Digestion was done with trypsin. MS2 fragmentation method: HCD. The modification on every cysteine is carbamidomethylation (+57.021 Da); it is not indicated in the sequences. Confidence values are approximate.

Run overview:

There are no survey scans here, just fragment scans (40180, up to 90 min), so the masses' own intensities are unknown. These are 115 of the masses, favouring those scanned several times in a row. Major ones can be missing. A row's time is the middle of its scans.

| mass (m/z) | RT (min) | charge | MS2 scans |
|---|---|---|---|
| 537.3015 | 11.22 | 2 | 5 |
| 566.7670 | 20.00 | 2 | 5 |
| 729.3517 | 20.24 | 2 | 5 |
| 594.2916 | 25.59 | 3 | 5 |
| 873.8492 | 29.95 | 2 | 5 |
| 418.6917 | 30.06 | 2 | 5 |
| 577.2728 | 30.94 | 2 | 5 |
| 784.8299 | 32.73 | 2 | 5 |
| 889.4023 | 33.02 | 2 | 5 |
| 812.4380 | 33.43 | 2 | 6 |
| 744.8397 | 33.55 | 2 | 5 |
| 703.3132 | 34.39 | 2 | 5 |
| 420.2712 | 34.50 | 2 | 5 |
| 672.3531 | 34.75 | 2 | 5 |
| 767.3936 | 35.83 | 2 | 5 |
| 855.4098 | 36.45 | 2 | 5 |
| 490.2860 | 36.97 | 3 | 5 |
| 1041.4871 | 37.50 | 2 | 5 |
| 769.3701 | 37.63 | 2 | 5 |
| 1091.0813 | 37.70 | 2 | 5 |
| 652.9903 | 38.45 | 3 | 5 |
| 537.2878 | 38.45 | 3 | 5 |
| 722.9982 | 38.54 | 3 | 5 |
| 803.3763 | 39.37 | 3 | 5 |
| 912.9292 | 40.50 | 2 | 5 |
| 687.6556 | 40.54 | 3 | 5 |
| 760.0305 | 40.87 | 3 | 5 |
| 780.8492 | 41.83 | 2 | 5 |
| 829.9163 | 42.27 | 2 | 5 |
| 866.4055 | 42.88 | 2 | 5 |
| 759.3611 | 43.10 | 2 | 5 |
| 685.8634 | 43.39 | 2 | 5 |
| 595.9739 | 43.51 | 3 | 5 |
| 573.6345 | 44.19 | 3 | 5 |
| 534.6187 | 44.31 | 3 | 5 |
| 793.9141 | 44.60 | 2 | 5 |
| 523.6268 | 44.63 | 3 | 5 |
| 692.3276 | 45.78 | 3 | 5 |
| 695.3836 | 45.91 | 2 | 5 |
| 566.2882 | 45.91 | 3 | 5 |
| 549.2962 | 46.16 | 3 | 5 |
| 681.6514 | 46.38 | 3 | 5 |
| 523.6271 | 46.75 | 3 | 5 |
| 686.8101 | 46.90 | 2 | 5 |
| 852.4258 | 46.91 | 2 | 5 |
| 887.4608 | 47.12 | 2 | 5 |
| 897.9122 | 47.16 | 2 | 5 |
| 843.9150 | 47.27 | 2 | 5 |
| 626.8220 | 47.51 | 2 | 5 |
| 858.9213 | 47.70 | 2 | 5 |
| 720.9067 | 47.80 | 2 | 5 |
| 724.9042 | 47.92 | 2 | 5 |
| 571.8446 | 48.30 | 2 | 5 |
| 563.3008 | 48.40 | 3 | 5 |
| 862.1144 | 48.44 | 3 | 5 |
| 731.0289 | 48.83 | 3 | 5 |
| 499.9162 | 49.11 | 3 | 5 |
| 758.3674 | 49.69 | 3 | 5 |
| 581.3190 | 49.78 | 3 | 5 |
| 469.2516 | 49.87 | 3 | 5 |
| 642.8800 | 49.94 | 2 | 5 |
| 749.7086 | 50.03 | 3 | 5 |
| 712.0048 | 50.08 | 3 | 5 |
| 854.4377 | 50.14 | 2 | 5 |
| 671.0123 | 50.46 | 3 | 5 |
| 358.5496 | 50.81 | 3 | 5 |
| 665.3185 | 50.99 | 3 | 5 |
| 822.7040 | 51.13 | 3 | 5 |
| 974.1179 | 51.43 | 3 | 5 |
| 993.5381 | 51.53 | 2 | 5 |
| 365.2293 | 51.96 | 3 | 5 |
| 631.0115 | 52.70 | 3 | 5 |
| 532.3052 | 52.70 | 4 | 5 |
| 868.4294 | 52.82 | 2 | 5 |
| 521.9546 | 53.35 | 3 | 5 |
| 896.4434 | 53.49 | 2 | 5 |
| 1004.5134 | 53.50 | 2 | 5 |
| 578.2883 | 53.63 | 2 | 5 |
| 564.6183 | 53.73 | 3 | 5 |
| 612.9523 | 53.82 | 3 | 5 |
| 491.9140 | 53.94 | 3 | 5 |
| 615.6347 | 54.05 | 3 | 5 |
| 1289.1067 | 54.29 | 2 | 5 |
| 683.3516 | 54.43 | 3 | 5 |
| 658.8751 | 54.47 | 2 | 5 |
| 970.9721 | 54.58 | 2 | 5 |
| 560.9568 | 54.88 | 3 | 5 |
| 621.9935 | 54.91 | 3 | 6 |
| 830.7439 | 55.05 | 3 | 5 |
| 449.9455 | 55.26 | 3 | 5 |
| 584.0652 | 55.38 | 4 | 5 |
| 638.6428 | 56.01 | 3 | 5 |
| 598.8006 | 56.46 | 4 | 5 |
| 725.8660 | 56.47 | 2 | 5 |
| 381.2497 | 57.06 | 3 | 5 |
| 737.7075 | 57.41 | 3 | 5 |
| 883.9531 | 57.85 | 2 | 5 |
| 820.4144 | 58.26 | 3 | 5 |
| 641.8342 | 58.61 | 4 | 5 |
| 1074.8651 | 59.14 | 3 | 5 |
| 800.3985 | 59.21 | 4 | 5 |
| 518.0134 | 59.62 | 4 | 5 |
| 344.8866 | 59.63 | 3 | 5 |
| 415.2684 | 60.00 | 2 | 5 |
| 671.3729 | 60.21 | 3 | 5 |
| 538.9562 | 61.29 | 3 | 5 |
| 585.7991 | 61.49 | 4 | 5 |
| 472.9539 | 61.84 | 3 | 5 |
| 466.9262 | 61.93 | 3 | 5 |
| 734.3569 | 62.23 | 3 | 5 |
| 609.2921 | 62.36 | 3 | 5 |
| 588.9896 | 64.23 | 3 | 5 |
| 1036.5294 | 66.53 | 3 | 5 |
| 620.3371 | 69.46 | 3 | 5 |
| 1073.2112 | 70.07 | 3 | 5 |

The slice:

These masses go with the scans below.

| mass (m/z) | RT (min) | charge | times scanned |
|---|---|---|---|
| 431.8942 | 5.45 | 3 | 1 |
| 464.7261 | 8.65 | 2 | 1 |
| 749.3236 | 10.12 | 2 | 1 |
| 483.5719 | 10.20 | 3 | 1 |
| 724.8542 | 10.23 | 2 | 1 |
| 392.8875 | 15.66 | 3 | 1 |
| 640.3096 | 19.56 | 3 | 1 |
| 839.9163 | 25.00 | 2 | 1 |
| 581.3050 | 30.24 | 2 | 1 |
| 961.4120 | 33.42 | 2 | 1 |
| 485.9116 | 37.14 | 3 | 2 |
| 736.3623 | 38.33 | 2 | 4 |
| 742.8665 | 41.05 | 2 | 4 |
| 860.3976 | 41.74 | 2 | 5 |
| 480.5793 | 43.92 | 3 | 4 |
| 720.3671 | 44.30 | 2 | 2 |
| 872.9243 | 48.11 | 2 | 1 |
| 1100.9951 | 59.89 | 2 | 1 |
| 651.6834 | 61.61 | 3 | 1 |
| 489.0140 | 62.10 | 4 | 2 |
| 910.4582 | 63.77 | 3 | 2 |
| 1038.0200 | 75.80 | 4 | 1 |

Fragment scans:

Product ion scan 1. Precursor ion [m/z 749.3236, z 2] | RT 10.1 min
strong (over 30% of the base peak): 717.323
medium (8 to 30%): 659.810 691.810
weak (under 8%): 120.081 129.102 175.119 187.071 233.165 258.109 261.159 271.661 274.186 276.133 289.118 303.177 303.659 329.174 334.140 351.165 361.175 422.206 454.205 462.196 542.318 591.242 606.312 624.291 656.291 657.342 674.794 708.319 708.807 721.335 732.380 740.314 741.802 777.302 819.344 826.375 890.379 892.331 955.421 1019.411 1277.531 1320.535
Peak annotations:
y1	175.119
y2	303.177
y4	606.312
y5	721.335
y7++	454.205
y10++	656.291
y11++	691.810
b2	187.071
b3	334.140
b4	462.196
b5	591.242
b7	777.302
b8	892.331
y4-CH4SO	542.318
y5-CH4SO	657.342
y6-NH3	819.344
y7-NH3	890.379
y7-CH4SO++	422.206
y8-NH3	1019.411
y10-CH4SO++	624.291
y11-CH4SO++	659.810
precursor-CH4SO++	717.323
precursor-H2O++	740.314
imm(F)	120.081
Proposed peptide: DAFQEADDM[Oxidation]RQR
Est. probability: 0.99

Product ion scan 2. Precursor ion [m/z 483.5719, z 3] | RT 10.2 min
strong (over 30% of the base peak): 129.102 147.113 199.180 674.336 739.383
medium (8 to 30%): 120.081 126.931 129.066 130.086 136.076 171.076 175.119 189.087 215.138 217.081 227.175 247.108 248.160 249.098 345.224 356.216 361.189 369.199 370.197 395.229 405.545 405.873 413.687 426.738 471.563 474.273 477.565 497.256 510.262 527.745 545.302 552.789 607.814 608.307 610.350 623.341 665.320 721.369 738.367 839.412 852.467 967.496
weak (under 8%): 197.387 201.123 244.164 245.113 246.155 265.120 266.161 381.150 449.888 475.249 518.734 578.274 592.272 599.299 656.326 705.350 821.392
Peak annotations:
y1	147.113
y2	248.160
y3	395.229
y4	510.262
y5	623.341
y6	738.367
y7	839.412
y8	967.496
y9++	552.789
y11++	674.336
y11+++	449.888
b2	217.081
b7++	413.687
b9++	527.745
y1-H2O	129.102
y1-NH3	130.086
y7-H2O	821.392
y8-H2O++	475.249
y10-H2O++	607.814
y10-NH3++	608.307
y11-H2O++	665.320
b9-H2O++	518.734
a2	189.087
precursor-H2O+++	477.565
internal HK	266.161
internal DQH	381.150
imm(F)	120.081
Proposed peptide: TDQHKTDLDFTK
Est. probability: 0.99
Probably mixed in: IIEIQHGR [z=2] - y1 175.119, b2 227.175, b3 356.216, y3 369.199, y4 497.256, y6 739.383, y7 852.467

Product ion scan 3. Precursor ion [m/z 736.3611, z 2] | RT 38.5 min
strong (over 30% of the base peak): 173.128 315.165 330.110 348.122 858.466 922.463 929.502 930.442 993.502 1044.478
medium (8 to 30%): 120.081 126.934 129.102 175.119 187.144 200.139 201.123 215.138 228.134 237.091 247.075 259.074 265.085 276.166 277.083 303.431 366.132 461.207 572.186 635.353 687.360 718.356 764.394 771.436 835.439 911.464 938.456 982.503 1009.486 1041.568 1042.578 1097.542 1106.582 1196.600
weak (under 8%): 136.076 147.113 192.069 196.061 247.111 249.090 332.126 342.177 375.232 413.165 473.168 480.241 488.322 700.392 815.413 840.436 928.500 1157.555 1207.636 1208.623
Peak annotations:
y1	175.119
y2	276.166
y3	375.232
y4	488.322
y5	635.353
y6	764.394
y7	835.439
y8	922.463
y9	993.502
y10	1106.582
y11	1207.636
b2	265.085
b3	366.132
y7-CH4SO	771.436
y8-CH4SO	858.466
y9-CH4SO	929.502
b2-H2O	247.075
b3-H2O	348.122
b4-H2O	461.207
a2	237.091
Proposed peptide: M[Dioxidation]TTLASAEM[Oxidation]IVTR
Est. probability: 0.85

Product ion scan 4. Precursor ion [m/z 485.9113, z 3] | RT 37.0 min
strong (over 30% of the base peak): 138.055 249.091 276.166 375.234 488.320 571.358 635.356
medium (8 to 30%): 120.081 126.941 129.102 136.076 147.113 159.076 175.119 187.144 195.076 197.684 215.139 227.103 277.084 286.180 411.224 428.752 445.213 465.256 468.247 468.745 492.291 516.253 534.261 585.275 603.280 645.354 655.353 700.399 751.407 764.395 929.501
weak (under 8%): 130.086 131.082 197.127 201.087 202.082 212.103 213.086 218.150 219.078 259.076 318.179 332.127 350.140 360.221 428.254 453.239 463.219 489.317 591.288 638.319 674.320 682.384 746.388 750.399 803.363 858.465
Relative to scan 3, the neutral mass is about 16.00 Da lighter. Recurring here: that scan's y1, y2, y3, y4, y5 and y6. Moved by the same mass: that scan's b2 to 249.091, b3 to 350.140.
Peak annotations:
y1	175.119
y2	276.166
y3	375.234
y4	488.320
y5	635.356
y5++	318.179
y6	764.395
b2	249.091
b3	350.140
b4	463.219
b5	534.261
y5-CH4SO	571.358
y5-CH4SO++	286.180
y6-CH4SO	700.399
y6-H2O	746.388
y8-CH4SO	858.465
y9-CH4SO	929.501
b3-H2O	332.127
b4-H2O	445.213
b5-H2O	516.253
b6-H2O	603.280
b7-H2O	674.320
b8-H2O	803.363
internal AS-CO	131.082
internal AS	159.076
internal TL-CO	187.144
internal TL-H2O	197.127
internal AE	201.087
internal TL	215.139
internal EM[Oxidation]-H2O	259.076
internal EM[Oxidation]	277.084
Proposed peptide: M[Oxidation]TTLASAEM[Oxidation]IVTR
Est. probability: 0.99

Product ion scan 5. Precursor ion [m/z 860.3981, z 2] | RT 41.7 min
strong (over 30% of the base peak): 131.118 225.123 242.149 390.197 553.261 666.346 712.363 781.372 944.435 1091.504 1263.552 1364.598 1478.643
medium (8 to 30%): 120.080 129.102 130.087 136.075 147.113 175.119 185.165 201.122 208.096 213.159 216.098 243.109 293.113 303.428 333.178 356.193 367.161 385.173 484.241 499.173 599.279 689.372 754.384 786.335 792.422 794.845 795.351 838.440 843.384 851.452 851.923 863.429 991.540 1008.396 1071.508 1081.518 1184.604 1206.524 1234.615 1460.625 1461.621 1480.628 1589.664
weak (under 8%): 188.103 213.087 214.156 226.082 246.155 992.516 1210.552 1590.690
Peak annotations:
y1	147.113
y3	333.178
y4	390.197
y5	553.261
y6	666.346
y7	781.372
y8	944.435
y9	1091.504
y10	1206.524
y11	1263.552
y12	1364.598
y13	1478.643
b2	242.149
b3	356.193
y1-H2O	129.102
y1-NH3	130.087
y13-H2O	1460.625
y13-NH3	1461.621
y14-NH3	1589.664
y14-H2O++	794.845
b2-NH3	225.123
a2	214.156
internal NT-CO	188.103
internal NT	216.098
internal QN	243.109
imm(F)	120.080
imm(Y)	136.075
y14-H2O++ M+1	795.351
Proposed peptide: IQNTGDFYDLYGGEK
Est. probability: 0.99

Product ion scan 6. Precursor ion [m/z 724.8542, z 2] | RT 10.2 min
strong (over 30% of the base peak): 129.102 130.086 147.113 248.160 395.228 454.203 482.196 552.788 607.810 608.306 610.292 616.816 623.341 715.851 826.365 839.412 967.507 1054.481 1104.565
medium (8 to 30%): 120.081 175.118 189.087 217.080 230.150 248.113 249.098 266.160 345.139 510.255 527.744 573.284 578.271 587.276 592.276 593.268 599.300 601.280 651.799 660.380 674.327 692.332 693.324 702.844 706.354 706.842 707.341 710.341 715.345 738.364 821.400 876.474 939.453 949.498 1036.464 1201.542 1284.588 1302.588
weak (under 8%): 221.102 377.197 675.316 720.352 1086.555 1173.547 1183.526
The same neutral mass as scan 2, in a different charge state and at about the same time. The peaks in common include that scan's y3, y4, y5, y6, y7, y8, y9++ and y11++.
Peak annotations:
y1	147.113
y2	248.160
y3	395.228
y4	510.255
y5	623.341
y6	738.364
y7	839.412
y8	967.507
y9	1104.565
y9++	552.788
y10++	616.816
y11++	674.327
b2	217.080
b3	345.139
b4	482.196
b5	610.292
b7	826.365
b8	939.453
b9	1054.481
b9++	527.744
b10	1201.542
b10++	601.280
b11	1302.588
b11++	651.799
y1-H2O	129.102
y1-NH3	130.086
y2-H2O	230.150
y6-H2O	720.352
y7-H2O	821.400
y8-H2O	949.498
y9-H2O	1086.555
y10-H2O++	607.810
y10-NH3++	608.306
b5-H2O	592.276
b5-NH3	593.268
b6-H2O	693.324
b9-H2O	1036.464
b10-H2O	1183.526
b11-H2O	1284.588
a2	189.087
a4	454.203
a10	1173.547
precursor-H2O++	715.851
internal HK	266.160
imm(F)	120.081
Proposed peptide: TDQHKTDLDFTK
Est. probability: 0.99

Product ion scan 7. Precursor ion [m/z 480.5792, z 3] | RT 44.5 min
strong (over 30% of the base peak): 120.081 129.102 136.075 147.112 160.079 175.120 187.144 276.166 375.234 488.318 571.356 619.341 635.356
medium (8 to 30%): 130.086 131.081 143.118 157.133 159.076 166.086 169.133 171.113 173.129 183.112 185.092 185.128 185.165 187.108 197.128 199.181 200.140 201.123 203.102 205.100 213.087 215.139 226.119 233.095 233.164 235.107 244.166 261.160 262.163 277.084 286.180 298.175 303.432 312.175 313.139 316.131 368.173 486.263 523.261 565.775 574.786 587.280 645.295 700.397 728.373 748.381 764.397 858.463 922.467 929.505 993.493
Relative to scan 4, the neutral mass is about 16.00 Da lighter. The peaks in common include scan 4's y1, y2, y3, y4, y5 and y6. Shifted by that mass: that scan's b2 to 233.095.
Peak annotations:
y1	175.120
y2	276.166
y3	375.234
y4	488.318
y5	635.356
y6	764.397
y8	922.467
y9	993.493
b2	233.095
y5-CH4SO	571.356
y6-CH4SO	700.397
y8-CH4SO	858.463
y9-CH4SO	929.505
b3-H2O	316.131
b6-H2O	587.280
a2	205.100
Proposed peptide: MTTLASAEM[Oxidation]IVTR
Est. probability: 0.99

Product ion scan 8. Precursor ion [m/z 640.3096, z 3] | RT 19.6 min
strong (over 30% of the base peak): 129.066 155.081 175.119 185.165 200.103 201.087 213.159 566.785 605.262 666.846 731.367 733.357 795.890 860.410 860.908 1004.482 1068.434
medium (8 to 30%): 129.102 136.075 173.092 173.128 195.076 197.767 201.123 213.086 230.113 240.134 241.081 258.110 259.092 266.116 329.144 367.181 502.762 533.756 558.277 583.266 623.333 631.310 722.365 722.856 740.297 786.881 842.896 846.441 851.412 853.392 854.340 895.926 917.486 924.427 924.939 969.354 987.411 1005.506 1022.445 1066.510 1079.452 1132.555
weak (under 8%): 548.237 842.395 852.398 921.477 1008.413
Peak annotations:
y1	175.119
y5	548.237
y6	605.262
y7	733.357
y7++	367.181
y8	846.441
y9	917.486
y10++	502.762
y11	1132.555
y11++	566.785
y12++	623.333
y13++	666.846
y14++	731.367
y15++	795.890
y16++	860.410
y17++	895.926
y18++	924.427
b2	129.066
b3	200.103
b4	329.144
y5-NH3++	266.116
y11-NH3++	558.277
y14-H2O++	722.365
y14-NH3++	722.856
y15-H2O++	786.881
y16-H2O++	851.412
internal AE-CO	173.092
internal SL-CO	173.128
internal AE	201.087
internal SL	201.123
internal EE-H2O	241.081
internal GAE	258.110
internal EE	259.092
y16++ M+1	860.908
Proposed peptide: AGAEEESLQSAIKGGNSDR
Est. probability: 0.99

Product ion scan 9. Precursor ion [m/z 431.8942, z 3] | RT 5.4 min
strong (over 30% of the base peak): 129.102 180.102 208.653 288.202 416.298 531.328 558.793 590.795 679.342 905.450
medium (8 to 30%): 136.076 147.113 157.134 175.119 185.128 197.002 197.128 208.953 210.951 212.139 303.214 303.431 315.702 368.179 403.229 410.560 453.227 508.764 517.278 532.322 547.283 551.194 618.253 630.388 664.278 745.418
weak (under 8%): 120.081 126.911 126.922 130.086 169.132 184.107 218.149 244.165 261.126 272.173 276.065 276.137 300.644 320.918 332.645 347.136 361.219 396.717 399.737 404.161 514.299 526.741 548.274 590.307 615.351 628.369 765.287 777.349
Peak annotations:
y1	175.119
y5	664.278
y5++	332.645
y6	777.349
y7	905.450
y7++	453.227
y8++	517.278
b2	261.126
b5	630.388
b5++	315.702
b6	745.418
y8-NH3++	508.764
b2-CH4SO	197.128
precursor-CH4SO+++	410.560
Proposed peptide: M[Oxidation]LKKLDNEMR
Est. probability: 0.98

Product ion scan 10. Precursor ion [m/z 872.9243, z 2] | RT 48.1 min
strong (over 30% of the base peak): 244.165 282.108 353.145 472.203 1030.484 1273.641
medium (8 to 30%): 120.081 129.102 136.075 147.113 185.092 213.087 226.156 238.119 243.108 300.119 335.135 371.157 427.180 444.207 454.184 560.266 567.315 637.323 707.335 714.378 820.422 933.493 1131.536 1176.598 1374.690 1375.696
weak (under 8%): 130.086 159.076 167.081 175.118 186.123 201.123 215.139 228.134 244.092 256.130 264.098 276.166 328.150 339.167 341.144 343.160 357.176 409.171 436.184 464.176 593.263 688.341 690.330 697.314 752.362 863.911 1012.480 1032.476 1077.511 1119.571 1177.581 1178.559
Peak annotations:
y1	147.113
y2	244.165
y6	560.266
y7	707.335
y8	820.422
y11	1119.571
y12	1176.598
y13	1273.641
y13++	637.323
y14	1374.690
b2	213.087
b3	300.119
b4	371.157
b5	472.203
y1-H2O	129.102
y1-NH3	130.086
y2-H2O	226.156
b3-H2O	282.108
b4-H2O	353.145
a2	185.092
a4	343.160
a5	444.207
precursor-H2O++	863.911
internal SA	159.076
internal PSA-H2O	238.119
internal GGE	244.092
internal PSA	256.130
internal PGGE	341.144
internal PSAT	357.176
internal PGGELI	567.315
imm(F)	120.081
y14 M+1	1375.696
Proposed peptide: DPSATPGGELIFGGSDPK
Est. probability: 0.99

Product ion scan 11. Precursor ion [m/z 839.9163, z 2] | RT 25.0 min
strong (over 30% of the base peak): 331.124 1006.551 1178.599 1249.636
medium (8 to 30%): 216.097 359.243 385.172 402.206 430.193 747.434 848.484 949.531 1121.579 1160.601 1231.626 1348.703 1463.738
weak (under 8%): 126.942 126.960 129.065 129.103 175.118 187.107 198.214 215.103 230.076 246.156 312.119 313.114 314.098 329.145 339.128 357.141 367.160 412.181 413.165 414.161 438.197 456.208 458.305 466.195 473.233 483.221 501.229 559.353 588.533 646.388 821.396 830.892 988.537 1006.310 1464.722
Peak annotations:
y1	175.118
y2	246.156
y3	359.243
y4	458.305
y5	559.353
y6	646.388
y7	747.434
y8	848.484
y9	949.531
y10	1006.551
y11	1121.579
y12	1178.599
y13	1249.636
y14	1348.703
y15	1463.738
b2	216.097
b3	331.124
b4	430.193
b5	501.229
y10-H2O	988.537
y13-H2O	1231.626
b3-H2O	313.114
b3-NH3	314.098
b4-H2O	412.181
b4-NH3	413.165
b5-H2O	483.221
a5	473.233
internal AG	129.065
internal DV-CO	187.107
internal DV	215.103
internal ND	230.076
internal NDV	329.145
Proposed peptide: TNDVAGDGTTTSTVLAR
Est. probability: 0.99

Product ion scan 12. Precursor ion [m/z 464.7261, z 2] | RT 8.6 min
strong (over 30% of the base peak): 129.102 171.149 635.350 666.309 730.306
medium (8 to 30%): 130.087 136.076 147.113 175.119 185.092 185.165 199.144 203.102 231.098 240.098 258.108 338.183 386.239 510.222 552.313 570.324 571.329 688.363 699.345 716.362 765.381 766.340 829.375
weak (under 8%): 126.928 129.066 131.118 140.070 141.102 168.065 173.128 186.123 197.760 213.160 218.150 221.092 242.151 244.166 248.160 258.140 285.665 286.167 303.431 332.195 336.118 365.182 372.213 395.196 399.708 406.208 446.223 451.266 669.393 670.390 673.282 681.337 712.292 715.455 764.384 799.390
Peak annotations:
y1	147.113
y2	248.160
y3	395.196
y4	510.222
y5	673.282
y6	730.306
y7	829.375
b2	199.144
y1-H2O	129.102
y1-NH3	130.087
y4-CH4SO	446.223
y6-CH4SO	666.309
y6-H2O	712.292
y7-CH4SO	765.381
a2	171.149
internal GYD	336.118
imm(Y)	136.076
Proposed peptide: VVGYDM[Oxidation]TK
Est. probability: 0.99

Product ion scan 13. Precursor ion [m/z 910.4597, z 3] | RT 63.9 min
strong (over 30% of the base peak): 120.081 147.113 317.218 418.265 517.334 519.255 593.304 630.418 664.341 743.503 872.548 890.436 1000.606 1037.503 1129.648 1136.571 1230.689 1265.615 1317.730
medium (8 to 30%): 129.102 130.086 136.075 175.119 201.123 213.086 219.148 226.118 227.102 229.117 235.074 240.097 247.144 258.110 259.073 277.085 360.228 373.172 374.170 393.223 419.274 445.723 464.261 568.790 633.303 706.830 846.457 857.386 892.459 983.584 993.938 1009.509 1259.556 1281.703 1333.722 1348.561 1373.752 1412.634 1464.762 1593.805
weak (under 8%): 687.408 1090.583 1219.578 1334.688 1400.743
Peak annotations:
y1	147.113
y3	317.218
y4	418.265
y5	517.334
y6	630.418
y7	743.503
y8	872.548
y9	1000.606
y10	1129.648
y11	1230.689
y12	1317.730
y13	1464.762
y14	1593.805
b4	393.223
b5	464.261
b6	593.304
b7	664.341
b9	890.436
b9++	445.723
b10	1037.503
b10++	519.255
b11	1136.571
b11++	568.790
b12	1265.615
b13++	706.830
b18++	993.938
y1-H2O	129.102
y1-NH3	130.086
y4-NH3++	201.123
y9-NH3	983.584
a10	1009.509
internal FV-CO	219.148
internal PE	227.102
internal VE	229.117
internal M[Oxidation]S	235.074
internal EQ-H2O	240.097
internal FV	247.144
internal EQ	258.110
internal EM[Oxidation]-H2O	259.073
internal EM[Oxidation]	277.085
internal PEF	374.170
imm(F)	120.081
Proposed peptide: AAIHAEAPEFVEM[Oxidation]STEQEILVTGIK
Est. probability: 0.99

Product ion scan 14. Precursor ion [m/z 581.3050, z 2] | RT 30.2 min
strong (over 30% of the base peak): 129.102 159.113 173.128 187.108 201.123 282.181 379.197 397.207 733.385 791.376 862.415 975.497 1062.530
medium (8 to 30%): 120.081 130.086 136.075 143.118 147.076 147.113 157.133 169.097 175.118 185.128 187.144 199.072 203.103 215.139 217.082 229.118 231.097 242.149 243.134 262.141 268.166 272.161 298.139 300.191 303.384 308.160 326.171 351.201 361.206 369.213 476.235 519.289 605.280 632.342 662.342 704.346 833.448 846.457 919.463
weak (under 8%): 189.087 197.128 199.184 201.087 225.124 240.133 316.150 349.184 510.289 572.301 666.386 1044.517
Peak annotations:
y1	147.113
y2	262.141
y3	361.206
y4	476.235
y5	605.280
y6	704.346
y7	791.376
y8	862.415
y9	975.497
y10	1062.530
b2	187.108
b3	300.191
y1-H2O	129.102
y1-NH3	130.086
y10-H2O	1044.517
b2-H2O	169.097
b3-H2O	282.181
a2	159.113
precursor-H2O++	572.301
internal LA-CO	157.133
internal SL-CO	173.128
internal LA	185.128
internal SL	201.123
internal VE	229.118
internal SLA	272.161
internal SVE-H2O	298.139
internal SVE	316.150
Proposed peptide: VSLASVEDVDK
Est. probability: 0.99

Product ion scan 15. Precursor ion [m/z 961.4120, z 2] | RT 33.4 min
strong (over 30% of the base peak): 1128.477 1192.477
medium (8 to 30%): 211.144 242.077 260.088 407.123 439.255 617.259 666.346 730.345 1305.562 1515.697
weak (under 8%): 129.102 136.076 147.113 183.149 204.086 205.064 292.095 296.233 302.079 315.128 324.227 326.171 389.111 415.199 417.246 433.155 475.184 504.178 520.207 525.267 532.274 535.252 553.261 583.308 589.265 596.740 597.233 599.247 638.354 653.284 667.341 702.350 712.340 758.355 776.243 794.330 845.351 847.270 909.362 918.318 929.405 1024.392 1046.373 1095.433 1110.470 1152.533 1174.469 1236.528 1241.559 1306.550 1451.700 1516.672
Peak annotations:
y1	147.113
y4	417.246
y5	532.274
y7	794.330
y8	909.362
y9	1024.392
y10	1095.433
y11	1192.477
y11++	596.740
y12	1305.562
y12++	653.284
y14	1515.697
y14++	758.355
b3	260.088
b4	407.123
b5	504.178
b6	617.259
b7	730.345
b11	1128.477
y1-H2O	129.102
y11-H2O	1174.469
y12-CH4SO	1241.559
y14-CH4SO	1451.700
b3-H2O	242.077
b4-H2O	389.111
b6-CH4SO	553.261
b6-H2O	599.247
b7-CH4SO	666.346
b7-H2O	712.340
b11-H2O	1110.470
a6	589.265
a7	702.350
precursor-CH4SO++	929.405
internal PL-CO	183.149
internal GM[Oxidation]	205.064
internal PL	211.144
internal SGM[Oxidation]	292.095
internal PLI	324.227
internal GM[Oxidation]PL	415.199
Proposed peptide: DSGM[Oxidation]PLIPADDM[Oxidation]DDAAQK
Est. probability: 0.99

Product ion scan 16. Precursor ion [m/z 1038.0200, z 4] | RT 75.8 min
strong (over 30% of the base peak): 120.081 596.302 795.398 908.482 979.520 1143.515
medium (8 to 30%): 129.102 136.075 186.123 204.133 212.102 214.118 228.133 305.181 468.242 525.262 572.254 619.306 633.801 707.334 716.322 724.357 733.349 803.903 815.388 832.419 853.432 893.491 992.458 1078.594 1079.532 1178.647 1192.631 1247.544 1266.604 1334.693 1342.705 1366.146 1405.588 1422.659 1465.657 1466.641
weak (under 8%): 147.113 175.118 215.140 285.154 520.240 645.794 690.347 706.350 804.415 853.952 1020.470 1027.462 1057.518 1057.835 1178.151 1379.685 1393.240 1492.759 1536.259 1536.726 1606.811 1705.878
Peak annotations:
y1	147.113
y2	204.133
y3	305.181
y4	468.242
y5	525.262
y6	596.302
y7	724.357
y8	795.398
y9	908.482
y10	979.520
y11	1078.594
y12	1192.631
y25++	1342.705
b5	520.240
b6	619.306
b7	733.349
b8	832.419
b13	1247.544
b15	1465.657
b27++	1422.659
y1-H2O	129.102
y2-H2O	186.123
y7-H2O	706.350
y7-NH3	707.334
b7-NH3	716.322
b8-NH3	815.388
b22-NH3++	1143.515
internal PN	212.102
internal VN	214.118
internal NI	228.133
internal AVN	285.154
imm(F)	120.081
imm(Y)	136.075
Proposed peptide: YGIDAVNVGDEGGFAPNIQDNREGLELLNVAIAQAGYTGK
Est. probability: 0.99

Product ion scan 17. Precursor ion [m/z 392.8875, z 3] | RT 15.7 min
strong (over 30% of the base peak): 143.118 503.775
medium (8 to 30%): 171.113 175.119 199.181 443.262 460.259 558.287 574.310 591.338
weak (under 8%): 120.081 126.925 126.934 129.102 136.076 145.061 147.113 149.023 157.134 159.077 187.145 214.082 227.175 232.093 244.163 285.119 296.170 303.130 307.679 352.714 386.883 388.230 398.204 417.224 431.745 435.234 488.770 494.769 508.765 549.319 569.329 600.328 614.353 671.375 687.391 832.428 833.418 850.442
Peak annotations:
y1	175.119
y4	591.338
y4++	296.170
y5++	352.714
y6++	388.230
y7++	431.745
y8++	460.259
y9++	503.775
b2	171.113
y4-NH3	574.310
y5-NH3	687.391
y9-H2O++	494.769
a2	143.118
precursor-H2O+++	386.883
internal SG	145.061
internal SA	159.077
internal SGS-H2O	214.082
internal SGS	232.093
internal SGSA	303.130
internal PYR	417.224
imm(Y)	136.076
Proposed peptide: GISGSALPYRR
Est. probability: 0.99

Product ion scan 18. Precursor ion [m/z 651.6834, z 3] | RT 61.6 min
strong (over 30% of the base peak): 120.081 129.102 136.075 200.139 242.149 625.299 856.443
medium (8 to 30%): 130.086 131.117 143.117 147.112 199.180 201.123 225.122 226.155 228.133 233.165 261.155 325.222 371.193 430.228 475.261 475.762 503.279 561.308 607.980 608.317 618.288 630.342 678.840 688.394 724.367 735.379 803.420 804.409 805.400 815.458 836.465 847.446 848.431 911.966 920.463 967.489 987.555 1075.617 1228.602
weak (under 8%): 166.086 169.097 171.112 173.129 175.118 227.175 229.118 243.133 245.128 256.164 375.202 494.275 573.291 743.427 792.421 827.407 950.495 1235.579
Peak annotations:
y1	147.112
y2	261.155
y4	503.279
y6	688.394
y7	803.420
y8	950.495
y11++	678.840
y12++	735.379
y14++	856.443
y15++	920.463
b2	242.149
b3	371.193
y1-H2O	129.102
y1-NH3	130.086
y14-H2O++	847.446
y15-NH3++	911.966
b2-NH3	225.122
imm(F)	120.081
imm(Y)	136.075
Proposed peptide: IQELLKDYFDGKELNK
Est. probability: 0.99

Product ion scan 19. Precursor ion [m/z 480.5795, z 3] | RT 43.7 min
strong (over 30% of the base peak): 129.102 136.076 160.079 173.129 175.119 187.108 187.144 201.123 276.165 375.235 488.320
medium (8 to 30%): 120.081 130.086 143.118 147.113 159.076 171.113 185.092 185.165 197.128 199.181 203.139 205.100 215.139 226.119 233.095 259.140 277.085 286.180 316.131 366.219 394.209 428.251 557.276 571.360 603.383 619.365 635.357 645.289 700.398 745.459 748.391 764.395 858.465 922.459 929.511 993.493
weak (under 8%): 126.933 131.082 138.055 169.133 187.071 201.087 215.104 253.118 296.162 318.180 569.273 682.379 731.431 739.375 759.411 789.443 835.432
The same precursor as scan 7. The peaks in common include scan 7's y1, y2, y3, y4, y5, y6, y8 and y9.
Peak annotations:
y1	175.119
y2	276.165
y3	375.235
y4	488.320
y5	635.357
y5++	318.180
y6	764.395
y7	835.432
y8	922.459
y9	993.493
b2	233.095
y2-NH3	259.140
y5-CH4SO++	286.180
y6-CH4SO	700.398
y8-CH4SO	858.465
b3-H2O	316.131
a2	205.100
Proposed peptide: MTTLASAEM[Oxidation]IVTR
Est. probability: 0.99

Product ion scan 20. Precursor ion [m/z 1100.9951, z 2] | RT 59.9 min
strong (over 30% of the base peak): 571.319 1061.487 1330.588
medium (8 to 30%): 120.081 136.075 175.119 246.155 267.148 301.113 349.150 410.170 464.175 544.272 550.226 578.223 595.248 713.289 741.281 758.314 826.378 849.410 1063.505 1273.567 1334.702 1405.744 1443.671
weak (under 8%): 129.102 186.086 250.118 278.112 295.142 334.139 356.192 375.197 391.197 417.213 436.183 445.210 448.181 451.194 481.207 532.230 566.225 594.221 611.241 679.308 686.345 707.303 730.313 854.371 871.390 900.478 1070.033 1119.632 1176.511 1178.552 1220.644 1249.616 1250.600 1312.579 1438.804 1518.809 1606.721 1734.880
Peak annotations:
y1	175.119
y2	246.155
y3	375.197
y5	571.319
y6	686.345
y7	849.410
y9	1061.487
y10	1176.511
y11	1273.567
y12	1330.588
y13	1443.671
y14	1606.721
b2	295.142
b3	410.170
b4	481.207
b5	595.248
b6	758.314
b7	871.390
y12-H2O	1312.579
b5-NH3	578.223
b6-NH3	741.281
b7-NH3	854.371
a2	267.148
a6	730.313
internal AN	186.086
internal NY-CO	250.118
internal NY	278.112
internal DAN	301.113
internal FDA	334.139
internal ANY	349.150
internal NYI	391.197
internal FDAN	448.181
internal DANY	464.175
imm(F)	120.081
imm(Y)	136.075
Proposed peptide: FFDANYIGPDPDYDPVEAR
Est. probability: 0.99

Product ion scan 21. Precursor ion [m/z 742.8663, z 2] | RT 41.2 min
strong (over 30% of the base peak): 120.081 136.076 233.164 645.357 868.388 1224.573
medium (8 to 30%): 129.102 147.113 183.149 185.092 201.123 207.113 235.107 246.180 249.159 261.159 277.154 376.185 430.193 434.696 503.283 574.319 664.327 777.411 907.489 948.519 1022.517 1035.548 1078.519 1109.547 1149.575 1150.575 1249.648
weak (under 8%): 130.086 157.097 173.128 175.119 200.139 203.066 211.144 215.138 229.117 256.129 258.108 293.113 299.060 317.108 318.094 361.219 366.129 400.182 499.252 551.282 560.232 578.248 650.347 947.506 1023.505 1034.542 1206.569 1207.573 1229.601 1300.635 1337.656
Peak annotations:
y1	147.113
y2	246.180
y5	503.283
y6	574.319
y7	645.357
y9	907.489
y10	1022.517
y11	1109.547
y12	1224.573
y13	1337.656
b2	261.159
b3	376.185
b5	578.248
y1-H2O	129.102
y1-NH3	130.086
y12-H2O	1206.569
b5-H2O	560.232
a2	233.164
internal LD-CO	201.123
internal DS	203.066
internal LD	229.117
internal GAE	258.108
internal DSD	318.094
internal SDY	366.129
imm(F)	120.081
imm(Y)	136.076
y12-H2O M+1	1207.573
Proposed peptide: FLDSDYVAAGAEVK
Est. probability: 0.99

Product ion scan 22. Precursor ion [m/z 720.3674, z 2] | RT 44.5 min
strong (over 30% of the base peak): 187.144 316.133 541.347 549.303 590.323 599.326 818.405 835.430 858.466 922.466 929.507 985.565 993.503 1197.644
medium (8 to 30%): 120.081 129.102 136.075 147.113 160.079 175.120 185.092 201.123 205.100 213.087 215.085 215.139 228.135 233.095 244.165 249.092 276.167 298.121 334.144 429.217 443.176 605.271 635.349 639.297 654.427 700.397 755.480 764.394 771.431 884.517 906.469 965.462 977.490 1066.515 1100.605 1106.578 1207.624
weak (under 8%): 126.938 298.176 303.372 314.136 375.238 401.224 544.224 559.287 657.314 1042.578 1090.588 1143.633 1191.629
Same neutral mass as scan 19, at another charge. The peaks in common include that scan's y1, y2, y3, y5, y6, y7, y8 and y9.
Peak annotations:
y1	175.120
y2	276.167
y3	375.238
y5	635.349
y6	764.394
y7	835.430
y8	922.466
y9	993.503
y10	1106.578
y11	1207.624
b2	233.095
b3	334.144
y6-CH4SO	700.397
y7-CH4SO	771.431
y7-NH3	818.405
y8-CH4SO	858.466
y9-CH4SO	929.507
y11-CH4SO	1143.633
b2-H2O	215.085
b3-H2O	316.133
b4-H2O	429.217
a2	205.100
Proposed peptide: MTTLASAEM[Oxidation]IVTR
Est. probability: 0.99

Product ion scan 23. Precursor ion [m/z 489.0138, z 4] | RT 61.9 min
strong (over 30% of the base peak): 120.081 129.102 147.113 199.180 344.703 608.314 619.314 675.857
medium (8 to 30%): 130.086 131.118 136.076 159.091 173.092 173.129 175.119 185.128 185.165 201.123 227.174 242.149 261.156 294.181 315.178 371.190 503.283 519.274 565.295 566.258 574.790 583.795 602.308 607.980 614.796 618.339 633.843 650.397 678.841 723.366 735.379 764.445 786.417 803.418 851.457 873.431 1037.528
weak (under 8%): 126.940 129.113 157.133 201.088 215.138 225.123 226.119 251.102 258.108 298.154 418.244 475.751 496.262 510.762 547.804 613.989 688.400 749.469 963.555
The same neutral mass as scan 18, in a different charge state and at about the same time. Shared peaks include scan 18's b3, y1, y2, y4, y6, y7, y11++ and y12++.
Peak annotations:
y1	147.113
y2	261.156
y4	503.283
y6	688.400
y6++	344.703
y7	803.418
y8++	475.751
y10++	614.796
y11++	678.841
y12++	735.379
y15+++	613.989
b2	242.149
b3	371.190
y1-H2O	129.102
y1-NH3	130.086
b2-NH3	225.123
imm(F)	120.081
imm(Y)	136.076
Proposed peptide: IQELLKDYFDGKELNK
Est. probability: 0.99

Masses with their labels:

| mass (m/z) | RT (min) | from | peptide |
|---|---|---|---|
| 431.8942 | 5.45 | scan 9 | M[Oxidation]LKKLDNEMR |
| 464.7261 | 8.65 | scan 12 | VVGYDM[Oxidation]TK |
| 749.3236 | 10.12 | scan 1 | DAFQEADDM[Oxidation]RQR |
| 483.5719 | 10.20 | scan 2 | TDQHKTDLDFTK |
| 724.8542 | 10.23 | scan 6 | TDQHKTDLDFTK |
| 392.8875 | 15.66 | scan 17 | GISGSALPYRR |
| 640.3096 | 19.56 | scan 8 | AGAEEESLQSAIKGGNSDR |
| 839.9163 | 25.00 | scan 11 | TNDVAGDGTTTSTVLAR |
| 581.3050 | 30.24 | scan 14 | VSLASVEDVDK |
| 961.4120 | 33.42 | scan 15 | DSGM[Oxidation]PLIPADDM[Oxidation]DDAAQK |
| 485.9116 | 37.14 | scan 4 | M[Oxidation]TTLASAEM[Oxidation]IVTR |
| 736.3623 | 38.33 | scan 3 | M[Dioxidation]TTLASAEM[Oxidation]IVTR |
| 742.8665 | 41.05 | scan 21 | FLDSDYVAAGAEVK |
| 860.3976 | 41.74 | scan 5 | IQNTGDFYDLYGGEK |
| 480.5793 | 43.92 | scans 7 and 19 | MTTLASAEM[Oxidation]IVTR |
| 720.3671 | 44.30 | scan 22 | MTTLASAEM[Oxidation]IVTR |
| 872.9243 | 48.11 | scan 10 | DPSATPGGELIFGGSDPK |
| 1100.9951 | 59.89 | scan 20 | FFDANYIGPDPDYDPVEAR |
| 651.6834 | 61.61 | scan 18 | IQELLKDYFDGKELNK |
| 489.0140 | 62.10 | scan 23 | IQELLKDYFDGKELNK |
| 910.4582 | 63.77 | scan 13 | AAIHAEAPEFVEM[Oxidation]STEQEILVTGIK |
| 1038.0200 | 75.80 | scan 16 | YGIDAVNVGDEGGFAPNIQDNREGLELLNVAIAQAGYTGK |